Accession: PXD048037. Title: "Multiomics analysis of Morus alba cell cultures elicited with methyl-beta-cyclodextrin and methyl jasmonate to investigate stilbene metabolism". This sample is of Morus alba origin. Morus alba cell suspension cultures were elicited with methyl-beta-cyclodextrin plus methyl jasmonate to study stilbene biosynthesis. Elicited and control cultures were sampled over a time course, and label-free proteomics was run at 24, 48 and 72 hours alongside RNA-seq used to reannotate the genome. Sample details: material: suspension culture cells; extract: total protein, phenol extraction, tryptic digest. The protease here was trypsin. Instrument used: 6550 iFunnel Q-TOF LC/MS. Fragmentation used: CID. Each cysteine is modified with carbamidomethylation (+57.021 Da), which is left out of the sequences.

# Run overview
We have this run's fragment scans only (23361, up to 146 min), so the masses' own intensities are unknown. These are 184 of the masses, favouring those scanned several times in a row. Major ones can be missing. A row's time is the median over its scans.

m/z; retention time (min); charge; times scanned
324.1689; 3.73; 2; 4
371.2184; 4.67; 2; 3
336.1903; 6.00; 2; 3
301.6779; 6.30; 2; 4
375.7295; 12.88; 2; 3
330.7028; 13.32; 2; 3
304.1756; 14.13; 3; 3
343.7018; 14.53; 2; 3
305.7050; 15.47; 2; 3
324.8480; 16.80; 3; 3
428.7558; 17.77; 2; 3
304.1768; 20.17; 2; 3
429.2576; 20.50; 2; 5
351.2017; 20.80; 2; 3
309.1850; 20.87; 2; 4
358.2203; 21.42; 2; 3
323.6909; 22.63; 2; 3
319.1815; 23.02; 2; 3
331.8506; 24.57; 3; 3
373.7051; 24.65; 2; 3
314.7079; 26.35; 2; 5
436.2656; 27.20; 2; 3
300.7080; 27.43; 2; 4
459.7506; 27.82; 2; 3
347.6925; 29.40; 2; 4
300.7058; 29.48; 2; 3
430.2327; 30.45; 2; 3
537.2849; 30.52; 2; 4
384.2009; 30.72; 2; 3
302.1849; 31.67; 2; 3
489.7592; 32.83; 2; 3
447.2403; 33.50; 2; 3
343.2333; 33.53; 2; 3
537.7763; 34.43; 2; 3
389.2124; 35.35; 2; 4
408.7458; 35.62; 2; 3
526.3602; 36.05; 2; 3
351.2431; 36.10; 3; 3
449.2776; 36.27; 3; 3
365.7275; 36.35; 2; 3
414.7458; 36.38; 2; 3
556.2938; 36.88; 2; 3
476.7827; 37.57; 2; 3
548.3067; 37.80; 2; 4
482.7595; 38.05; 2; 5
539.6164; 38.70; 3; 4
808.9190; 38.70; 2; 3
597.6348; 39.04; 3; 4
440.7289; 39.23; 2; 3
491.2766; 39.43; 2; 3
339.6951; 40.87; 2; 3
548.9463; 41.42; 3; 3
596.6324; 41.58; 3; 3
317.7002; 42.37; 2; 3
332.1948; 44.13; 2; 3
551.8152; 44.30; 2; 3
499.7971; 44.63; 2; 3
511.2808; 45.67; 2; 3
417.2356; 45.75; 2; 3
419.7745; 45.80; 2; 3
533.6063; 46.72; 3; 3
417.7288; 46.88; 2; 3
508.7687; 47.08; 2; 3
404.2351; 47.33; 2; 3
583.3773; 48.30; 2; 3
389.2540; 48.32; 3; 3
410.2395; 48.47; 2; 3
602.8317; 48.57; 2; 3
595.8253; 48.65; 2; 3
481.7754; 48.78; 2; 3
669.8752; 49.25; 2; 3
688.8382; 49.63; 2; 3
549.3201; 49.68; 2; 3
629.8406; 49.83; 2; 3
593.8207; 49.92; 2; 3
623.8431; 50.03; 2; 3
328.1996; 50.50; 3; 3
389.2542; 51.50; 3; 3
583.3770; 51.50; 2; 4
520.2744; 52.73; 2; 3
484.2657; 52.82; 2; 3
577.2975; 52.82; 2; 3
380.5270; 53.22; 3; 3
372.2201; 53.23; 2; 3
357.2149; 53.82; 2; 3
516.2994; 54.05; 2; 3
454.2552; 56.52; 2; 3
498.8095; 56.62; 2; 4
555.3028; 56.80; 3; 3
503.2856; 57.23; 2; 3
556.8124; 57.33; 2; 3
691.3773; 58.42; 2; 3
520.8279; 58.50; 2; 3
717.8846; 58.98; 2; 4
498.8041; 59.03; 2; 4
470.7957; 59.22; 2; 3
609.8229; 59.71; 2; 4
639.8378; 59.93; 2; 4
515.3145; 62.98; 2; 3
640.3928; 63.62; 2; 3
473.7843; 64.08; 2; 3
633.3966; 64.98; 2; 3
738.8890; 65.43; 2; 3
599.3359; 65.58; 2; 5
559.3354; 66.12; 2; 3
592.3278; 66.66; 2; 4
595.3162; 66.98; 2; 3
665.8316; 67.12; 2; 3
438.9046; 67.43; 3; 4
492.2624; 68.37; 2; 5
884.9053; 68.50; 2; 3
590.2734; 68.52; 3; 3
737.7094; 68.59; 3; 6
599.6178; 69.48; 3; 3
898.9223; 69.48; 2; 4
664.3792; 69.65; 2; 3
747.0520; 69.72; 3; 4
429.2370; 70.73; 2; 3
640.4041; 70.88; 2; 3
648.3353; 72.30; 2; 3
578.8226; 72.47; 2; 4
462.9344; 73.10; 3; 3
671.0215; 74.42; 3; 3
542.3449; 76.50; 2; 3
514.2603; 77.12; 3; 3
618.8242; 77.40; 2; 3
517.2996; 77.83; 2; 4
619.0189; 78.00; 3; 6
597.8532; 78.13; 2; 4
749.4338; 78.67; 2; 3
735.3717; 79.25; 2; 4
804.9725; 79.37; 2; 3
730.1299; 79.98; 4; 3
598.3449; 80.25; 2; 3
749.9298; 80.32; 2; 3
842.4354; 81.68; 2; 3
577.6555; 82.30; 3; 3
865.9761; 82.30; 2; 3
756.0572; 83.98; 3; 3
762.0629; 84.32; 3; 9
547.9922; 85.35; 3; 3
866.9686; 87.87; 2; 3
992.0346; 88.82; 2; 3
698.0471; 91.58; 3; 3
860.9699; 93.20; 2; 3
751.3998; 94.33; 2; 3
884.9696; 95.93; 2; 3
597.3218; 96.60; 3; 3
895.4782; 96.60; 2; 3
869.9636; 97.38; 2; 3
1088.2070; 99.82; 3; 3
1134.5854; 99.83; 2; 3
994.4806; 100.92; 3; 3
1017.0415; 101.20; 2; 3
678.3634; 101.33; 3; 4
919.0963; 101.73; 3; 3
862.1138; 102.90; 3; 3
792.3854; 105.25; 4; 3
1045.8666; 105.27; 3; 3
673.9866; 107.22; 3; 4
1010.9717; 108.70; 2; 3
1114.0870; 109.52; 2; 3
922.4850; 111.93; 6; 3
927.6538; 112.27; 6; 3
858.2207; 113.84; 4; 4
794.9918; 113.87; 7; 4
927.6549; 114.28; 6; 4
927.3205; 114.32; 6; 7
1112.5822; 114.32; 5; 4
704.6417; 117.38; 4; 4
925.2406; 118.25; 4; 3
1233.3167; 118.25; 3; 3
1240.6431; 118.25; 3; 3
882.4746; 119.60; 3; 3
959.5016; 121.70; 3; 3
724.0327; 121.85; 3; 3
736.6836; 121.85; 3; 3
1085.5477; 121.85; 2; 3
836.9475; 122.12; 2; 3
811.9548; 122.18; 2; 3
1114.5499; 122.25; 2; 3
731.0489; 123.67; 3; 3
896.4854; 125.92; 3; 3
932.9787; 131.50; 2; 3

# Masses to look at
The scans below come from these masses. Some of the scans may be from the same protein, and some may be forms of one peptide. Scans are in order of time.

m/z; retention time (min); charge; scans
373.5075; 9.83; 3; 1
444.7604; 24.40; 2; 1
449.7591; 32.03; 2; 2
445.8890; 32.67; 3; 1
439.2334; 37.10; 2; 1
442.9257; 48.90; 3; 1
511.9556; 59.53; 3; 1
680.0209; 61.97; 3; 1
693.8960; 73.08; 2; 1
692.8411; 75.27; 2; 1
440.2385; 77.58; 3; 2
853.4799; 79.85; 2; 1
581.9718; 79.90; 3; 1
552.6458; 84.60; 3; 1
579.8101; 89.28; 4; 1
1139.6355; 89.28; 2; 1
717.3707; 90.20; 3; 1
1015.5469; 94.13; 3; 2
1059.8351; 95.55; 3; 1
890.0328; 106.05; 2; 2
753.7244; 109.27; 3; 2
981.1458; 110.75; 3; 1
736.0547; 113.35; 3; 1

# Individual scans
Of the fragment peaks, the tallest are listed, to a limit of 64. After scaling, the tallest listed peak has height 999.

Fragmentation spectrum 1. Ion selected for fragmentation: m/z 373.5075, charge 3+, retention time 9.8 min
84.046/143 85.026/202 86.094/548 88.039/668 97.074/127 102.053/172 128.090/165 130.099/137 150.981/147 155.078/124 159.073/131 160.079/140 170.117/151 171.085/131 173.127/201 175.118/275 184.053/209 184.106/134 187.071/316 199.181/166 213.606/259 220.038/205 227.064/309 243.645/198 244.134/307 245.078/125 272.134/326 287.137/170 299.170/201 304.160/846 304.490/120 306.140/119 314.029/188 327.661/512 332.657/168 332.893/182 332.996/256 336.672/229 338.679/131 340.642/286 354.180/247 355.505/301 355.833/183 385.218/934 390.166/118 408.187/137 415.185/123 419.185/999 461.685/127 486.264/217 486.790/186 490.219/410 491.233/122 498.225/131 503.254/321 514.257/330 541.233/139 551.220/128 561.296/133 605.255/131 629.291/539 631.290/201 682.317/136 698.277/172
Potential peptides:
1) DRLEDADER	high, 99%
Ions assigned: 86.094: L/I immonium | 88.039: a1 | 175.118: y1 | 184.106: b3-H2O++ | 187.071: DA internal | 227.064: ED-H2O internal | 245.078: ED internal | 272.134: b2 | 287.137: y2-NH3 | 304.160: y2 | 306.140: b5-H2O++ | 385.218: b3 | 408.187: b7++ | 415.185: y7-H2O++ | 419.185: y3 | 486.264: a4 | 490.219: y4 | 514.257: b4 | 605.255: y5 | 629.291: b5 | 682.317: b6-H2O

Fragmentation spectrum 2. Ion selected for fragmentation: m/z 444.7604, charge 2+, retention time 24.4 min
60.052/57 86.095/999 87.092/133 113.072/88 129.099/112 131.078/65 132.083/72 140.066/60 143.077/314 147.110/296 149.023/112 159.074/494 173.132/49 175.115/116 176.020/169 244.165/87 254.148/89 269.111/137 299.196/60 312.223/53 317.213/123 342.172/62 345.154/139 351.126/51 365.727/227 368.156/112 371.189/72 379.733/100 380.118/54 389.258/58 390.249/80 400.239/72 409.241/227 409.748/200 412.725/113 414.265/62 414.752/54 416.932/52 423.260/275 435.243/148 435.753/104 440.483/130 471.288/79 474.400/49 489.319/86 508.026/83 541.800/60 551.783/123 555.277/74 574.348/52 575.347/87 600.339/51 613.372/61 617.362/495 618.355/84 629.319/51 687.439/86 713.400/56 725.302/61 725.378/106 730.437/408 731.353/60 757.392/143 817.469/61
Potential peptides:
1) ASIEK[Carbamyl]GIK	fairly high, 85%
2) something else	very low, 15%
Ions assigned: 86.095: L/I immonium | 131.078: a2 | 147.110: y1 | 159.074: b2 | 244.165: a3 | 254.148: b3-H2O | 317.213: y3 | 365.727: y6++ | 400.239: y7-H2O++ | 409.241: y7++ | 435.753: prec-H2O++ | 471.288: y4-NH3 | 555.277: b5-NH3 | 600.339: y5-NH3 | 617.362: y5 | 629.319: b6 | 713.400: y6-NH3 | 725.378: b7-NH3 | 730.437: y6 | 817.469: y7

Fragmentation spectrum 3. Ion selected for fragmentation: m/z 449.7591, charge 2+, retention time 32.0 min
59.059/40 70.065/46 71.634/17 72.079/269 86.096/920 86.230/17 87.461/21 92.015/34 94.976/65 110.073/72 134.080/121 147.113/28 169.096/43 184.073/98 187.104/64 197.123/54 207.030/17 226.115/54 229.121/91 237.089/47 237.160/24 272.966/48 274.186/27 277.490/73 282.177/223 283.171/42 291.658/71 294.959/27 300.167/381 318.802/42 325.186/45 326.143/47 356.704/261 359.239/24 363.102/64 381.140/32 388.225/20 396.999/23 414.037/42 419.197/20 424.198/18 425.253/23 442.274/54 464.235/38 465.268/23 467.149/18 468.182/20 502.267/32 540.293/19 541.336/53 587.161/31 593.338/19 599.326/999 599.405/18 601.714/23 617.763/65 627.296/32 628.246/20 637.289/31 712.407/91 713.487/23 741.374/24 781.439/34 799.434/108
Potential peptides:
1) VSIPNNVR	high, 99%
Ions assigned: 70.065: P immonium | 72.079: V immonium | 86.096: L/I immonium | 169.096: b2-H2O | 187.104: b2 | 274.186: y2 | 282.177: b3-H2O | 291.658: y5-NH3++ | 300.167: y5++ | 325.186: IPN internal | 326.143: PNN internal | 356.704: y6++ | 388.225: y3 | 502.267: y4 | 599.326: y5 | 712.407: y6 | 781.439: y7-H2O | 799.434: y7

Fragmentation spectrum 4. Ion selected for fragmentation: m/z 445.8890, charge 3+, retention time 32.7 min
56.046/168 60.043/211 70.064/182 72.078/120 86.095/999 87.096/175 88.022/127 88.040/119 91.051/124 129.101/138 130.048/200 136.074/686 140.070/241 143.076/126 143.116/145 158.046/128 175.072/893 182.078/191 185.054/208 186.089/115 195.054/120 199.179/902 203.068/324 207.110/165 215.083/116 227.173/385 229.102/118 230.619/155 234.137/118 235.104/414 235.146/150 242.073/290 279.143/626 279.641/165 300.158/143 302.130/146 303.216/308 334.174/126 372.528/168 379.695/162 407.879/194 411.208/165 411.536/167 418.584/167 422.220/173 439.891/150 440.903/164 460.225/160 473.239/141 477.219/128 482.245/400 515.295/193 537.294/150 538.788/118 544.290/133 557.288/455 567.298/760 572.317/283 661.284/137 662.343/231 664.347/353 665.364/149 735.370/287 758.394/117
Potential peptides:
1) DSGLEVYGPDRK	high, 99%
Ions assigned: 70.064: P immonium | 72.078: V immonium | 86.095: L/I immonium | 88.040: a1 | 129.101: y1-H2O | 136.074: Y immonium | 175.072: a2 | 185.054: b2-H2O | 203.068: b2 | 242.073: b3-H2O | 303.216: y2 | 439.891: prec-H2O+++ | 473.239: y8-H2O++ | 482.245: y8++ | 515.295: y4 | 538.788: y9++ | 567.298: y10++ | 572.317: y5 | 735.370: y6

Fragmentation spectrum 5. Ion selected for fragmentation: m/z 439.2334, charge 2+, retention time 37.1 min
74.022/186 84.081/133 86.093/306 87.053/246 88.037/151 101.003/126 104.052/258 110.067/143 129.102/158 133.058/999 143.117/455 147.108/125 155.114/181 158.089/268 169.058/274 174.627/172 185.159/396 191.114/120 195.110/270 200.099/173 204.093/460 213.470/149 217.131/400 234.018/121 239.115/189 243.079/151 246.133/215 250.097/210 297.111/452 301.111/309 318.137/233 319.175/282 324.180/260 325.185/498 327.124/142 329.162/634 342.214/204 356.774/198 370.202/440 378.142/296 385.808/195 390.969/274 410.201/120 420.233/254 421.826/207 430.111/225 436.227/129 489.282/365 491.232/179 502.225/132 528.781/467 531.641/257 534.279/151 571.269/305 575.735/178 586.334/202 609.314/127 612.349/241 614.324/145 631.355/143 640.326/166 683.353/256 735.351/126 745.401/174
Potential peptides:
1) GIK[Carbamyl]FANAN	medium, 75%
2) [Carbamyl]-GIKFANAN	very low, 15%
Same sequence; the site is what is uncertain.
Ions assigned (first sequence): 133.058: y1 | 143.117: a2 | 301.111: y3-NH3 | 318.137: y3 | 325.185: b3-NH3 | 342.214: b3 | 489.282: b4 | 745.401: b7

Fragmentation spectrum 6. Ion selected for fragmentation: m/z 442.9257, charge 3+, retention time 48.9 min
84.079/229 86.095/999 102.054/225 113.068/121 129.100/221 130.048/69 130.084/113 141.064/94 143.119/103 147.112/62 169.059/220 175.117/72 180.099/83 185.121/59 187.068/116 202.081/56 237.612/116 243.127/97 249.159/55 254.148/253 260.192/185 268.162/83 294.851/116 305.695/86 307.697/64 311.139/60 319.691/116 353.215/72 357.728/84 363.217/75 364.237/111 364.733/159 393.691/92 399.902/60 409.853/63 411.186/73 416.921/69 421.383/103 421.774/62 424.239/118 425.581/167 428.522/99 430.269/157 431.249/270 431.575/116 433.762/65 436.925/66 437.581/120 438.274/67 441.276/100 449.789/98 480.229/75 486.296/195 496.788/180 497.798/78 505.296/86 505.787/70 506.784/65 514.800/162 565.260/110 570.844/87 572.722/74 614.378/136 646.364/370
Potential peptides:
1) EGLEK[Carbamyl]LKPELK	fairly high, 90%
Ions assigned: 86.095: L/I immonium | 102.054: a1 | 129.100: y1-H2O | 130.084: y1-NH3 | 147.112: y1 | 169.059: b2-H2O | 187.068: b2 | 260.192: y2 | 307.697: y5++ | 364.237: y6++ | 411.186: b4-H2O | 436.925: prec-H2O+++ | 441.276: y7-NH3++ | 449.789: y7++ | 486.296: y4 | 505.296: y8-H2O++ | 505.787: y8-NH3++ | 570.844: y9++ | 614.378: y5

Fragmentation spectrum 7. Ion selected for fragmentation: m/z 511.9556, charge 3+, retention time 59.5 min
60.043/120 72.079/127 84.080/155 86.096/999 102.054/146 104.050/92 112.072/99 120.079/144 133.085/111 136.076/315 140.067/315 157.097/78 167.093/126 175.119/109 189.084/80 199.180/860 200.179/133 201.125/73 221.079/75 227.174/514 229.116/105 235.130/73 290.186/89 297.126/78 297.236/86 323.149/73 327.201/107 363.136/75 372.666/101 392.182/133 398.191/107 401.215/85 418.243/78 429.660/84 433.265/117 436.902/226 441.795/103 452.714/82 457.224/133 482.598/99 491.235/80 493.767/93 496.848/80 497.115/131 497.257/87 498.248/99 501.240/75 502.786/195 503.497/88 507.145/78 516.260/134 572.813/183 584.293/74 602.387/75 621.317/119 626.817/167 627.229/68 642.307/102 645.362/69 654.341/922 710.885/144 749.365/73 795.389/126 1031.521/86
Potential peptides:
1) LLYLDTFHEVKR	fairly high, 90%
Ions assigned: 72.079: V immonium | 84.080: K-NH3 immonium | 86.096: L/I immonium | 102.054: E immonium | 120.079: F immonium | 136.076: Y immonium | 175.119: y1 | 199.180: a2 | 201.125: LD-CO internal | 227.174: b2 | 229.116: LD internal | 392.182: YLD internal | 516.260: y8++ | 572.813: y9++ | 654.341: y10++ | 710.885: y11++ | 1031.521: y8

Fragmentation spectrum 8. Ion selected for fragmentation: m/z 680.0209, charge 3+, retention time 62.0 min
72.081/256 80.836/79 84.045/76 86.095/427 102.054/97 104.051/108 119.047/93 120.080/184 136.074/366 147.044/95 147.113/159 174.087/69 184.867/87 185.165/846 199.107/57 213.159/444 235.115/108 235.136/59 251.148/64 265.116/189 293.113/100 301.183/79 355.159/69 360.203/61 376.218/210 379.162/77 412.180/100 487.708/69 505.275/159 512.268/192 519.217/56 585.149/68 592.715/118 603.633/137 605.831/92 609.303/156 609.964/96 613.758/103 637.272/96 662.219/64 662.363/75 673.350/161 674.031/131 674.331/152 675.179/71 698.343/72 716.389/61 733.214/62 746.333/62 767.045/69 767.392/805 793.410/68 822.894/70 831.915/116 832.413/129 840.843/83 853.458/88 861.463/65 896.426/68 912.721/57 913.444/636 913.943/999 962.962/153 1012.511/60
Potential peptides:
1) LVYEPEQGEKTEIEVFK	fairly high, 90%
Ions assigned: 72.081: V immonium | 84.045: E-H2O immonium | 86.095: L/I immonium | 102.054: E immonium | 120.080: F immonium | 136.074: Y immonium | 147.113: y1 | 185.165: a2 | 213.159: b2 | 265.116: YE-CO internal | 293.113: YE internal | 355.159: PEQ internal | 376.218: b3 | 412.180: PEQG internal | 505.275: b4 | 609.303: y15+++ | 674.331: prec-NH3+++ | 767.392: y13++ | 822.894: y14-H2O++ | 831.915: y14++ | 832.413: y14++ isotope | 913.444: y15++ | 913.943: y15++ isotope | 962.962: y16++

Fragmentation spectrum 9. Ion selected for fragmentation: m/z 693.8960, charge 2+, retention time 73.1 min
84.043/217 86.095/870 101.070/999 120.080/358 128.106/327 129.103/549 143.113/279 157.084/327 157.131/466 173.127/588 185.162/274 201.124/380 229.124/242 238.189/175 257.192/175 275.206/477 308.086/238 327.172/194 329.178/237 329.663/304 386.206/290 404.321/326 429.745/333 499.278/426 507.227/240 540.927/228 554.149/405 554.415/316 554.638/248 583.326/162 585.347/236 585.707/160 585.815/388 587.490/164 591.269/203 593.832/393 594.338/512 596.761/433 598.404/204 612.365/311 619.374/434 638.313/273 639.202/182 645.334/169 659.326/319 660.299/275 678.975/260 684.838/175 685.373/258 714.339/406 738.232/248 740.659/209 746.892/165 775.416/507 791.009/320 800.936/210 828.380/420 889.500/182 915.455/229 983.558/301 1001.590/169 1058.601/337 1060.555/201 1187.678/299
Potential peptides:
1) TVQGLIEELEKK	high, 99%
Ions assigned: 84.043: E-H2O immonium | 86.095: L/I immonium | 101.070: Q immonium | 129.103: y1-H2O | 173.127: a2 | 201.124: b2 | 275.206: y2 | 329.178: b3 | 386.206: b4 | 499.278: b5 | 593.832: y10++ | 594.338: y10++ isotope | 612.365: b6 | 685.373: prec-NH3++ | 775.416: y6 | 983.558: y8-H2O | 1001.590: y8 | 1058.601: y9

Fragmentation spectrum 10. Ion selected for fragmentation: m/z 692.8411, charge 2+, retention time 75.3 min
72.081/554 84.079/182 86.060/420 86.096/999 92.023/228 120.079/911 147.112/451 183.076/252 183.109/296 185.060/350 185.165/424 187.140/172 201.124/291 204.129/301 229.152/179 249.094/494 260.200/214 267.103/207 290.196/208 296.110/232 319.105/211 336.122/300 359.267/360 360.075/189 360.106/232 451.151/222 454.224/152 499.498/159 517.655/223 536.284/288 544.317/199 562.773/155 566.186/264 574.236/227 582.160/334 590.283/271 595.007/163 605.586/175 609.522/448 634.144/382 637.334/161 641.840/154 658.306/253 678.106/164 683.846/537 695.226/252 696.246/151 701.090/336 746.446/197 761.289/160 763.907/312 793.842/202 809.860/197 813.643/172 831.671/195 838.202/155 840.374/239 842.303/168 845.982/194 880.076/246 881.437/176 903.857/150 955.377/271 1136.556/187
Potential peptides:
1) [Gln->pyro-Glu]-QHSDDEIFAVLK	high, 99%
Ions assigned: 72.081: V immonium | 84.079: K-NH3 immonium | 86.096: L/I immonium | 120.079: F immonium | 147.112: y1 | 249.094: b2 | 260.200: y2 | 319.105: b3-NH3 | 359.267: y3 | 360.106: DDE internal | 451.151: b4 | 566.186: b5 | 637.334: y11++ | 683.846: prec-H2O++ | 695.226: b6 | 955.377: b8

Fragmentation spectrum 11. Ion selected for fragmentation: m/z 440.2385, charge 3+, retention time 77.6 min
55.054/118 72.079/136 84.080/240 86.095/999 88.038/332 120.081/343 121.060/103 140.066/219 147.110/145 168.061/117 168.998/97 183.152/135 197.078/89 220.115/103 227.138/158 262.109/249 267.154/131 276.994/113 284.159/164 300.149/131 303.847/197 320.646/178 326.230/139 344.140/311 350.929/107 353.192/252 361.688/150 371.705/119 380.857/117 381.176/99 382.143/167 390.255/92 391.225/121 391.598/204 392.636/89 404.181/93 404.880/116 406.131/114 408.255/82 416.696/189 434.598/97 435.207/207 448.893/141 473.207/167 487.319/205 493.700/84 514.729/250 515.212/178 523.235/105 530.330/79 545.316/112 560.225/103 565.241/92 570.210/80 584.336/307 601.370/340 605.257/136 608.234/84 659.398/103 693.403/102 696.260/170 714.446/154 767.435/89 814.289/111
Potential peptides:
1) DDLFNINAGIVK	fairly high, 90%
Ions assigned: 72.079: V immonium | 84.080: K-NH3 immonium | 86.095: L/I immonium | 88.038: a1 | 120.081: F immonium | 147.110: y1 | 344.140: b3 | 473.207: b4-H2O | 487.319: y5 | 584.336: y6-NH3 | 601.370: y6 | 605.257: b5 | 714.446: y7

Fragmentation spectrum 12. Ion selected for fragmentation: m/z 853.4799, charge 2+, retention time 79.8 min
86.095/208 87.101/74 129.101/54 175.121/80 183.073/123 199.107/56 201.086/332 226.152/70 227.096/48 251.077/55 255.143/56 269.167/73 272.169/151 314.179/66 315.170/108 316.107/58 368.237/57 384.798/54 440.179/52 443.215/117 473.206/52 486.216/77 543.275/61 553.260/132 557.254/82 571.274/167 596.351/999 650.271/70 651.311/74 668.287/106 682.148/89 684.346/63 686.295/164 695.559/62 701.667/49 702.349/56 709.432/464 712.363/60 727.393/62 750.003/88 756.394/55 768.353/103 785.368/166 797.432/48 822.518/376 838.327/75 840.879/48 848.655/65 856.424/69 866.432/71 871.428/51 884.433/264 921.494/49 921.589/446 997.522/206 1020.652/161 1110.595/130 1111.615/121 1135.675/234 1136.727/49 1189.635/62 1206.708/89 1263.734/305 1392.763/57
Potential peptides:
1) EALEGADVVIIPAGVPR	high, 99%
Ions assigned: 86.095: L/I immonium | 175.121: y1 | 183.073: b2-H2O | 201.086: b2 | 255.143: y2-NH3 | 272.169: y2 | 443.215: b4 | 543.275: a6 | 553.260: b6-H2O | 571.274: b6 | 596.351: y6 | 668.287: b7-H2O | 686.295: b7 | 709.432: y7 | 785.368: b8 | 822.518: y8 | 866.432: b9-H2O | 884.433: b9 | 921.589: y9 | 997.522: b10 | 1020.652: y10 | 1110.595: b11 | 1135.675: y11 | 1189.635: b12-H2O | 1206.708: y12 | 1263.734: y13 | 1392.763: y14

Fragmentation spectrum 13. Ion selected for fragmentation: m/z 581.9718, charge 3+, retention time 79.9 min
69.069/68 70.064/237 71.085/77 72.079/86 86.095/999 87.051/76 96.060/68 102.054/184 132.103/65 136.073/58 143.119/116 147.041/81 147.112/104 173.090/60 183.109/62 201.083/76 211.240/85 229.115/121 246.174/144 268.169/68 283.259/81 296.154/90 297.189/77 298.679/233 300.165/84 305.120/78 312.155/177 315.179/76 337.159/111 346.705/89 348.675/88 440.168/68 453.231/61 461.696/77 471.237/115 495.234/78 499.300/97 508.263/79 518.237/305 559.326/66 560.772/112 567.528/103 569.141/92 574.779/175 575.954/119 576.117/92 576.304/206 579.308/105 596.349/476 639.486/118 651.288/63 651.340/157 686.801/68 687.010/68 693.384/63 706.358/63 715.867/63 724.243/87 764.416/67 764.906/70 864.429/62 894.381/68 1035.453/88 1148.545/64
Potential peptides:
1) EALEGADVVIIPAGVPR + a calcium ion in place of two protons (+37.947 Da) (site open)	low, 40%
2) something else	low, 60%
Ions assigned: 70.064: P immonium | 72.079: V immonium | 86.095: L/I immonium | 102.054: a1 | 173.090: a2 | 201.083: b2 | 298.679: y6++ | 346.705: y7-NH3++ | 499.300: y5 | 576.304: prec-NH3+++ | 596.349: y6 | 651.340: y13++ | 715.867: y14++ | 724.243: b7 | 1035.453: b10 | 1148.545: b11

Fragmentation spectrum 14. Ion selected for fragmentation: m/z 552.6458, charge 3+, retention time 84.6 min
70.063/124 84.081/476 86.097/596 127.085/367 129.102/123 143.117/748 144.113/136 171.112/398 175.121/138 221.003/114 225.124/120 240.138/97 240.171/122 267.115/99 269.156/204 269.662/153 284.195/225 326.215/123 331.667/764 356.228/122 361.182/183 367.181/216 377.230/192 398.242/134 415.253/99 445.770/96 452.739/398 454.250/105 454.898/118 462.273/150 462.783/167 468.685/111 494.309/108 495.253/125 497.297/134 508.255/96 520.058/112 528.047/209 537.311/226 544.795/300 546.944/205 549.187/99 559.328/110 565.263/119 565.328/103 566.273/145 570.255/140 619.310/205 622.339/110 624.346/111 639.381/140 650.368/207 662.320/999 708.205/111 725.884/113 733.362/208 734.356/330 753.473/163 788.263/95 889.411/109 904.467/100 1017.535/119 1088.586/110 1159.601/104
Potential peptides:
1) GILNVAAIK[Carbamyl]APGFGER	fairly high, 90%
Ions assigned: 70.063: P immonium | 86.097: L/I immonium | 143.117: a2 | 171.112: b2 | 175.121: y1 | 284.195: b3 | 331.667: y6++ | 356.228: AIK[Carbamyl] internal | 361.182: y3 | 367.181: y7++ | 398.242: b4 | 452.739: y8++ | 508.255: y4 | 544.795: y10++ | 565.263: y5 | 639.381: b7 | 662.320: y6 | 733.362: y7 | 904.467: y8 | 1017.535: y9 | 1088.586: y10 | 1159.601: y11

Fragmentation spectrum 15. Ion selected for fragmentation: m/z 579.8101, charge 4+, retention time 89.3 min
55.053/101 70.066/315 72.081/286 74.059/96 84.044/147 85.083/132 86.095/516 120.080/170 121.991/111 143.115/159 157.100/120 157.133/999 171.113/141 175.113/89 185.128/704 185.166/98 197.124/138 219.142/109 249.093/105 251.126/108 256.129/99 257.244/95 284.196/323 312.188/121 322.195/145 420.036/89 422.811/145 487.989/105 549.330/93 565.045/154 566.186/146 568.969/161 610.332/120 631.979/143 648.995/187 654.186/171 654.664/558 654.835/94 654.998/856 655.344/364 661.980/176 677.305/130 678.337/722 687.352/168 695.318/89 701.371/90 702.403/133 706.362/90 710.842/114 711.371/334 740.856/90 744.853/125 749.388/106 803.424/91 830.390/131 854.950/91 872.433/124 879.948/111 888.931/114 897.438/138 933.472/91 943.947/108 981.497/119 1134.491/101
Potential peptides: unidentified

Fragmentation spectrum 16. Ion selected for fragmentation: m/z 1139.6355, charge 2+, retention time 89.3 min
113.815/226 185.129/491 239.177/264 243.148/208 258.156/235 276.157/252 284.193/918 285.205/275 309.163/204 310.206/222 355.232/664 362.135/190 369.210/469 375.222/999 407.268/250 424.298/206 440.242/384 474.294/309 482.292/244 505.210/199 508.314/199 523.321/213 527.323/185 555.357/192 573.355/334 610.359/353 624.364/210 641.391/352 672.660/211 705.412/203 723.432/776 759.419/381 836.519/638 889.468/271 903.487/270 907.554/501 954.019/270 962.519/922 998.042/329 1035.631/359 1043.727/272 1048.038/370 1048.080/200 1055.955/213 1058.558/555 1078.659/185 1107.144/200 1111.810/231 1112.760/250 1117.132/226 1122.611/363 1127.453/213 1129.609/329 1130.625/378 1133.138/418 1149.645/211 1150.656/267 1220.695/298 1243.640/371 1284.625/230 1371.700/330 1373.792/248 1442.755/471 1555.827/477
Potential peptides:
1) ALVAPASLIAQNAGIEGEVVVEK	high, 99%
Ions assigned: 185.129: b2 | 276.157: y2 | 284.193: b3 | 355.232: b4 | 369.210: PASL internal | 375.222: y3 | 474.294: y4 | 482.292: PASLI internal | 523.321: b6 | 555.357: y5-H2O | 573.355: y5 | 610.359: b7 | 723.432: b8 | 759.419: y7 | 836.519: b9 | 907.554: b10 | 954.019: y19-NH3++ | 962.519: y19++ | 998.042: y20++ | 1035.631: b11 | 1058.558: y10 | 1129.609: y11 | 1130.625: prec-H2O++ | 1149.645: b12 | 1150.656: b12 isotope | 1220.695: b13 | 1243.640: y12 | 1371.700: y13 | 1373.792: b15-NH3 | 1442.755: y14 | 1555.827: y15

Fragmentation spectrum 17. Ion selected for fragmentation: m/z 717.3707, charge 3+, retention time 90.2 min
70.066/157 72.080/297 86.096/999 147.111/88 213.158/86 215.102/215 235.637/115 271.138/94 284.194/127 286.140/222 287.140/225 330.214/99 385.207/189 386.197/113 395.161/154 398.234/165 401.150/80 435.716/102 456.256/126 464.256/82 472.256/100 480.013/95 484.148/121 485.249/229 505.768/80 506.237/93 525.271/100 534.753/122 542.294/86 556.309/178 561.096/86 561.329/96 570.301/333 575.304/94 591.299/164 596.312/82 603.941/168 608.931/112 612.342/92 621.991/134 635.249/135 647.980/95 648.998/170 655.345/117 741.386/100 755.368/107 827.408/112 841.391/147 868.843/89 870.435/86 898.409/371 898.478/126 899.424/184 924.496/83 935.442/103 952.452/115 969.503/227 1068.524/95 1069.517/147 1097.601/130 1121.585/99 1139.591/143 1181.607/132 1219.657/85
Potential peptides:
1) [Carbamyl]-LGKNGVEEVLGLGSLSDYEK	low, 55%
2) LGK[Carbamyl]NGVEEVLGLGSLSDYEK	very low, 10%
3) something else	very low, 35%
Same sequence; the site is what is uncertain.
Ions assigned (first sequence): 72.080: V immonium | 86.096: L/I immonium | 147.111: y1 | 213.158: VL internal | 271.138: NGV internal | 284.194: LGL internal | 286.140: GVE internal | 435.716: b8++ | 456.256: b4 | 485.249: b9++ | 534.753: y10++ | 570.301: b11++ | 591.299: y11++ | 612.342: b6 | 655.345: b13++ | 741.386: b7 | 841.391: y7 | 870.435: b8 | 898.409: y8 | 952.452: b9-NH3 | 969.503: b9 | 1068.524: y10 | 1121.585: b11-H2O | 1139.591: b11 | 1181.607: y11

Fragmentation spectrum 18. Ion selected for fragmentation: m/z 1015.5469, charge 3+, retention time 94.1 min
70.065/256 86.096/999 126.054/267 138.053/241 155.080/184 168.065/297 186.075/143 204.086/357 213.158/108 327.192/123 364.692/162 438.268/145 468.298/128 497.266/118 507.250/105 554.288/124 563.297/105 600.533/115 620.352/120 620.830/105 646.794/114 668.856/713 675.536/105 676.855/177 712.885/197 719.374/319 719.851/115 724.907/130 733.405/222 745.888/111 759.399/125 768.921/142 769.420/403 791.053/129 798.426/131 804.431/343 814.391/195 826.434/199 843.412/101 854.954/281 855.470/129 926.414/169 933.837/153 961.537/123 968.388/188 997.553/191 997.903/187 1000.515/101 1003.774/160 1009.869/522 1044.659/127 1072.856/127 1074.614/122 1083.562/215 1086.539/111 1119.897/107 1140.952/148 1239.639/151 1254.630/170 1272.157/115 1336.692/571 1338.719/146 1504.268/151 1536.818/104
Potential peptides:
1) LNPLVSHLSLYDIAATPGVAADVSHINTR	fairly high, 90%
Ions assigned: 70.065: P immonium | 86.096: L/I immonium | 155.080: PG internal | 213.158: LV internal | 438.268: b4 | 668.856: y13++ | 676.855: b12++ | 719.374: y14++ | 724.907: b13-NH3++ | 733.405: b13++ | 745.888: y15-H2O++ | 768.921: b14++ | 804.431: b15++ | 826.434: y7 | 854.954: b16++ | 961.537: b9 | 1009.869: prec-NH3+++ | 1074.614: b10 | 1083.562: y10 | 1239.639: y12 | 1254.630: y24++ | 1336.692: y13 | 1536.818: b14

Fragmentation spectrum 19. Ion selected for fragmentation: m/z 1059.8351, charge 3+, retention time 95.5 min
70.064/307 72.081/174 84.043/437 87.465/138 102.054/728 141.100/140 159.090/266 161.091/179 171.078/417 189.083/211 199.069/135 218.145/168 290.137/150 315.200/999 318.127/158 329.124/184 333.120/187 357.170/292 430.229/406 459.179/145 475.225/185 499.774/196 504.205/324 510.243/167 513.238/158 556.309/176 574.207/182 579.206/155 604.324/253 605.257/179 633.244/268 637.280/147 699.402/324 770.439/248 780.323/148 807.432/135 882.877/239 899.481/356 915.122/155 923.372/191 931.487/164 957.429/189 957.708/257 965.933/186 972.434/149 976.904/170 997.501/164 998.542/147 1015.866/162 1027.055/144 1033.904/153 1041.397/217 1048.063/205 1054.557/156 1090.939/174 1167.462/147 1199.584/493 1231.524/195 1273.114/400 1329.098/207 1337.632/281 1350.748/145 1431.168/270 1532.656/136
Potential peptides:
1) TSEWEFGYNAMTDKYENLVEAGVIDPAK	fairly high, 90%
Ions assigned: 70.064: P immonium | 72.081: V immonium | 84.043: E-H2O immonium | 102.054: E immonium | 159.090: W immonium | 161.091: a2 | 171.078: b2-H2O | 189.083: b2 | 290.137: a3 | 315.200: y3 | 318.127: b3 | 430.229: y4 | 499.774: y10++ | 504.205: b4 | 605.257: a5 | 633.244: b5 | 699.402: y7 | 770.439: y8 | 780.323: b6 | 899.481: y9 | 931.487: y17++ | 976.904: b16++ | 998.542: y10 | 1167.462: b10-H2O | 1199.584: y22++ | 1231.524: b21-NH3++ | 1273.114: y23++ | 1337.632: y24++

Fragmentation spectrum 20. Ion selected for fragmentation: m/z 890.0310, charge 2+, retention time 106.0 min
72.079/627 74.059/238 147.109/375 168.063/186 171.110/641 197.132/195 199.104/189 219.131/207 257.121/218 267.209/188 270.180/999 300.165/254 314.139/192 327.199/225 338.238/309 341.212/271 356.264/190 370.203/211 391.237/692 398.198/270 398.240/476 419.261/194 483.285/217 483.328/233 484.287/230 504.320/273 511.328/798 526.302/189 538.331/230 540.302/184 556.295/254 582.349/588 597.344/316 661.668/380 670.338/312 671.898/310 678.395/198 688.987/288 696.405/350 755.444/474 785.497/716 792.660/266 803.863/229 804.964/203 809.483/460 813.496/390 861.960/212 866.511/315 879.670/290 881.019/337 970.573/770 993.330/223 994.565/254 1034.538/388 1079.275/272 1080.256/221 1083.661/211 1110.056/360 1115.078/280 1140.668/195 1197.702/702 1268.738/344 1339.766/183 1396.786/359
Potential peptides:
1) VAVLGAAGGIGQPLALLMK	high, 99%
Ions assigned: 72.079: V immonium | 171.110: b2 | 270.180: b3 | 391.237: y3 | 483.328: a6 | 504.320: y4 | 511.328: b6 | 678.395: b9-H2O | 696.405: b9 | 755.444: y16++ | 785.497: y7 | 804.964: y17++ | 809.483: b10 | 866.511: b11 | 881.019: prec-H2O++ | 970.573: y9 | 994.565: b12 | 1083.661: y10 | 1140.668: y11 | 1197.702: y12 | 1268.738: y13 | 1339.766: y14 | 1396.786: y15

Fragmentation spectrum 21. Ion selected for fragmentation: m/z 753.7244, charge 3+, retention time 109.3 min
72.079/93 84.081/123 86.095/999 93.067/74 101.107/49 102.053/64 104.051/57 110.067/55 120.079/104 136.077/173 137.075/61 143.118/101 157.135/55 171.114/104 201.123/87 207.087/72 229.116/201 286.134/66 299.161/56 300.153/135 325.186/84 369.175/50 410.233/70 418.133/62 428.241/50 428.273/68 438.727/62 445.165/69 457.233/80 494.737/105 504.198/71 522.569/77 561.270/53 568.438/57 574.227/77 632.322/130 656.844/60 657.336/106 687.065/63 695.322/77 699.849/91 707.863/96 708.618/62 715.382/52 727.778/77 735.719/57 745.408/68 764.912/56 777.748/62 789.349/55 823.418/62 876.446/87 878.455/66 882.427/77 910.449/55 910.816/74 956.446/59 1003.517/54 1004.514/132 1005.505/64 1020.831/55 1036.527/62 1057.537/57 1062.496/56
Potential peptides:
1) AVATISAGNDELIGAMIADAIDK	fairly high, 90%
Ions assigned: 72.079: V immonium | 84.081: K-NH3 immonium | 86.095: L/I immonium | 101.107: K immonium | 102.053: E immonium | 104.051: M immonium | 143.118: a2 | 171.114: b2 | 300.153: IAD internal | 325.186: b4-H2O | 438.727: y8++ | 632.322: y6 | 745.408: y7 | 823.418: y16++ | 876.446: y8 | 882.427: b10-H2O | 1004.514: y10 | 1036.527: y21-NH3++

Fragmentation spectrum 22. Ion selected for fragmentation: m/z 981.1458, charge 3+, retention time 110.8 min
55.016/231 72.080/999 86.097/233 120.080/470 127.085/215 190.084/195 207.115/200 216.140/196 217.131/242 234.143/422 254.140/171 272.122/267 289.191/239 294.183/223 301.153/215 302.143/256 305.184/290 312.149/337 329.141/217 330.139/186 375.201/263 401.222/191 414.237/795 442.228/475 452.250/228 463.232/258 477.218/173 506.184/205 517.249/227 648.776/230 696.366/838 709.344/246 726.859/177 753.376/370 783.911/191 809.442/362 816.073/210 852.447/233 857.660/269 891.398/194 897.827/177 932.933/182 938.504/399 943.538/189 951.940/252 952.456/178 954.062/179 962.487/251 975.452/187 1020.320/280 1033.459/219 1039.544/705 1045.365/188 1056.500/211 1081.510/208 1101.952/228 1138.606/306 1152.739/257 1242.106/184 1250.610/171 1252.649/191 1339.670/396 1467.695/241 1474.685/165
Potential peptides:
1) GLN[Deamidated]GVPDVVECSFVQSNVTELPFFASK	fairly high, 90%
Ions assigned: 72.080: V immonium | 86.097: L/I immonium | 120.080: F immonium | 234.143: y2 | 272.122: N[Deamidated]GV internal | 305.184: y3 | 330.139: QSN internal | 375.201: FVQ internal | 414.237: a5 | 442.228: b5 | 452.250: y4 | 463.232: PFFA internal | 696.366: y6 | 753.376: b8 | 783.911: y14++ | 809.442: y7 | 852.447: b9 | 938.504: y8 | 1039.544: y9 | 1138.606: y10 | 1242.106: y22-NH3++ | 1250.610: y22++ | 1252.649: y11 | 1339.670: y12 | 1474.685: b14

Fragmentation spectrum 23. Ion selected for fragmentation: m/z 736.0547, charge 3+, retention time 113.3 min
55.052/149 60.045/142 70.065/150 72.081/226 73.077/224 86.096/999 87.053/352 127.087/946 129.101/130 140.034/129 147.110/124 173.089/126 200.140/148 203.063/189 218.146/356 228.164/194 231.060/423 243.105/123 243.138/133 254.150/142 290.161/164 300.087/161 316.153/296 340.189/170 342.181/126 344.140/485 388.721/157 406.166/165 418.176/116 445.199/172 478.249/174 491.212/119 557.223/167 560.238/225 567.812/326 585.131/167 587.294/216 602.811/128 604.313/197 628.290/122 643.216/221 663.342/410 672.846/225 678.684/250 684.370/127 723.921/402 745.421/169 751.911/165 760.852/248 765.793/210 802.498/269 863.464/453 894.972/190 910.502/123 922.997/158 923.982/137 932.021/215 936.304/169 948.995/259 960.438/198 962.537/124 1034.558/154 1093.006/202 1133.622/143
Potential peptides:
1) DDLFNINAGIVK[Carbamyl]SLCTAIAK	fairly high, 90%
Ions assigned: 72.081: V immonium | 86.096: L/I immonium | 129.101: y1-H2O | 147.110: y1 | 200.140: y2-H2O | 203.063: a2 | 218.146: y2 | 231.060: b2 | 243.105: NAG internal | 316.153: a3 | 344.140: b3 | 388.721: y7++ | 491.212: b4 | 663.342: y6 | 863.464: y8 | 922.997: y17-H2O++ | 932.021: y17++ | 960.438: b9 | 1034.558: y9 | 1133.622: y10

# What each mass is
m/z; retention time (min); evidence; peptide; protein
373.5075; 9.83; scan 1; DRLEDADER; RuBisCO large subunit-binding protein subunit alpha (W9SAI5)
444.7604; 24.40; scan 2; ASIEK[Carbamyl]GIK; Malate dehydrogenase (W9S9W9)
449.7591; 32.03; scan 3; VSIPNNVR; GBF-interacting protein 1 N-terminal domain-containing protein (W9S203)
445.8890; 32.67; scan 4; DSGLEVYGPDRK; Pyruvate dehydrogenase E1 component subunit alpha (W9RNK6)
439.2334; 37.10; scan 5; GIK[Carbamyl]FANAN (site uncertain); Malate dehydrogenase (W9S9W9)
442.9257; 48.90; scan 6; EGLEK[Carbamyl]LKPELK; Malate dehydrogenase (W9S9W9)
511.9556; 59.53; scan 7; LLYLDTFHEVKR; GBF-interacting protein 1 N-terminal domain-containing protein (W9S203)
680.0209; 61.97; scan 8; LVYEPEQGEKTEIEVFK; Isocitrate dehydrogenase [NADP] (W9REQ0)
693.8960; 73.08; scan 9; TVQGLIEELEKK; RuBisCO large subunit-binding protein subunit alpha (W9SAI5)
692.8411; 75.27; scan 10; [Gln->pyro-Glu]-QHSDDEIFAVLK; GBF-interacting protein 1 N-terminal domain-containing protein (W9S203)
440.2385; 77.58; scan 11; DDLFNINAGIVK; Malate dehydrogenase (W9S9W9)
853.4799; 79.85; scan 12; EALEGADVVIIPAGVPR; Malate dehydrogenase (W9S9W9)
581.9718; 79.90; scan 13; EALEGADVVIIPAGVPR with a calcium ion in place of two protons (+37.947 Da) (unlocalised) (only a guess); Malate dehydrogenase (W9S9W9), if the peptide is right
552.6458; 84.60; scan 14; GILNVAAIK[Carbamyl]APGFGER; RuBisCO large subunit-binding protein subunit alpha (W9SAI5)
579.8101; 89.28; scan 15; unknown; -
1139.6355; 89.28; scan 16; ALVAPASLIAQNAGIEGEVVVEK; RuBisCO large subunit-binding protein subunit alpha (W9SAI5)
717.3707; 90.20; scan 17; [Carbamyl]-LGKNGVEEVLGLGSLSDYEK (uncertain); Malate dehydrogenase (W9S9W9), if the peptide is right
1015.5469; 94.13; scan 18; LNPLVSHLSLYDIAATPGVAADVSHINTR; Malate dehydrogenase (W9S9W9)
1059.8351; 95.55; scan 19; TSEWEFGYNAMTDKYENLVEAGVIDPAK; RuBisCO large subunit-binding protein subunit alpha (W9SAI5)
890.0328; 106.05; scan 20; VAVLGAAGGIGQPLALLMK; Malate dehydrogenase (W9S9W9)
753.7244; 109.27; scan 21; AVATISAGNDELIGAMIADAIDK; RuBisCO large subunit-binding protein subunit alpha (W9SAI5)
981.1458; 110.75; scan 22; GLN[Deamidated]GVPDVVECSFVQSNVTELPFFASK; Malate dehydrogenase (W9S9W9)
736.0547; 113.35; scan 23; DDLFNINAGIVK[Carbamyl]SLCTAIAK; Malate dehydrogenase (W9S9W9)

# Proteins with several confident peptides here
- Scans 1, 9, 14, 16, 19 and 21: 6 peptides of RuBisCO large subunit-binding protein subunit alpha (L484_007494, W9SAI5, Morus notabilis). These scans cover residues 166-177, 189-211, 312-327, 474-482, 491-513 and 516-543 of its 585 residues.
- Scans 2, 5, 6, 11, 12, 18, 20, 22 and 23: 9 peptides of Malate dehydrogenase (L484_018688, W9S9W9, Morus notabilis). These scans cover residues 39-86, 100-116, 123-142, 277-303 and 326-349 of its 349 residues. Scans 13 and 17 may belong here too.
- Scans 3, 7 and 10: 3 peptides of GBF-interacting protein 1 N-terminal domain-containing protein (L484_014864, W9S203, Morus notabilis). These scans cover residues 10-17, 30-41 and 54-65 of its 731 residues.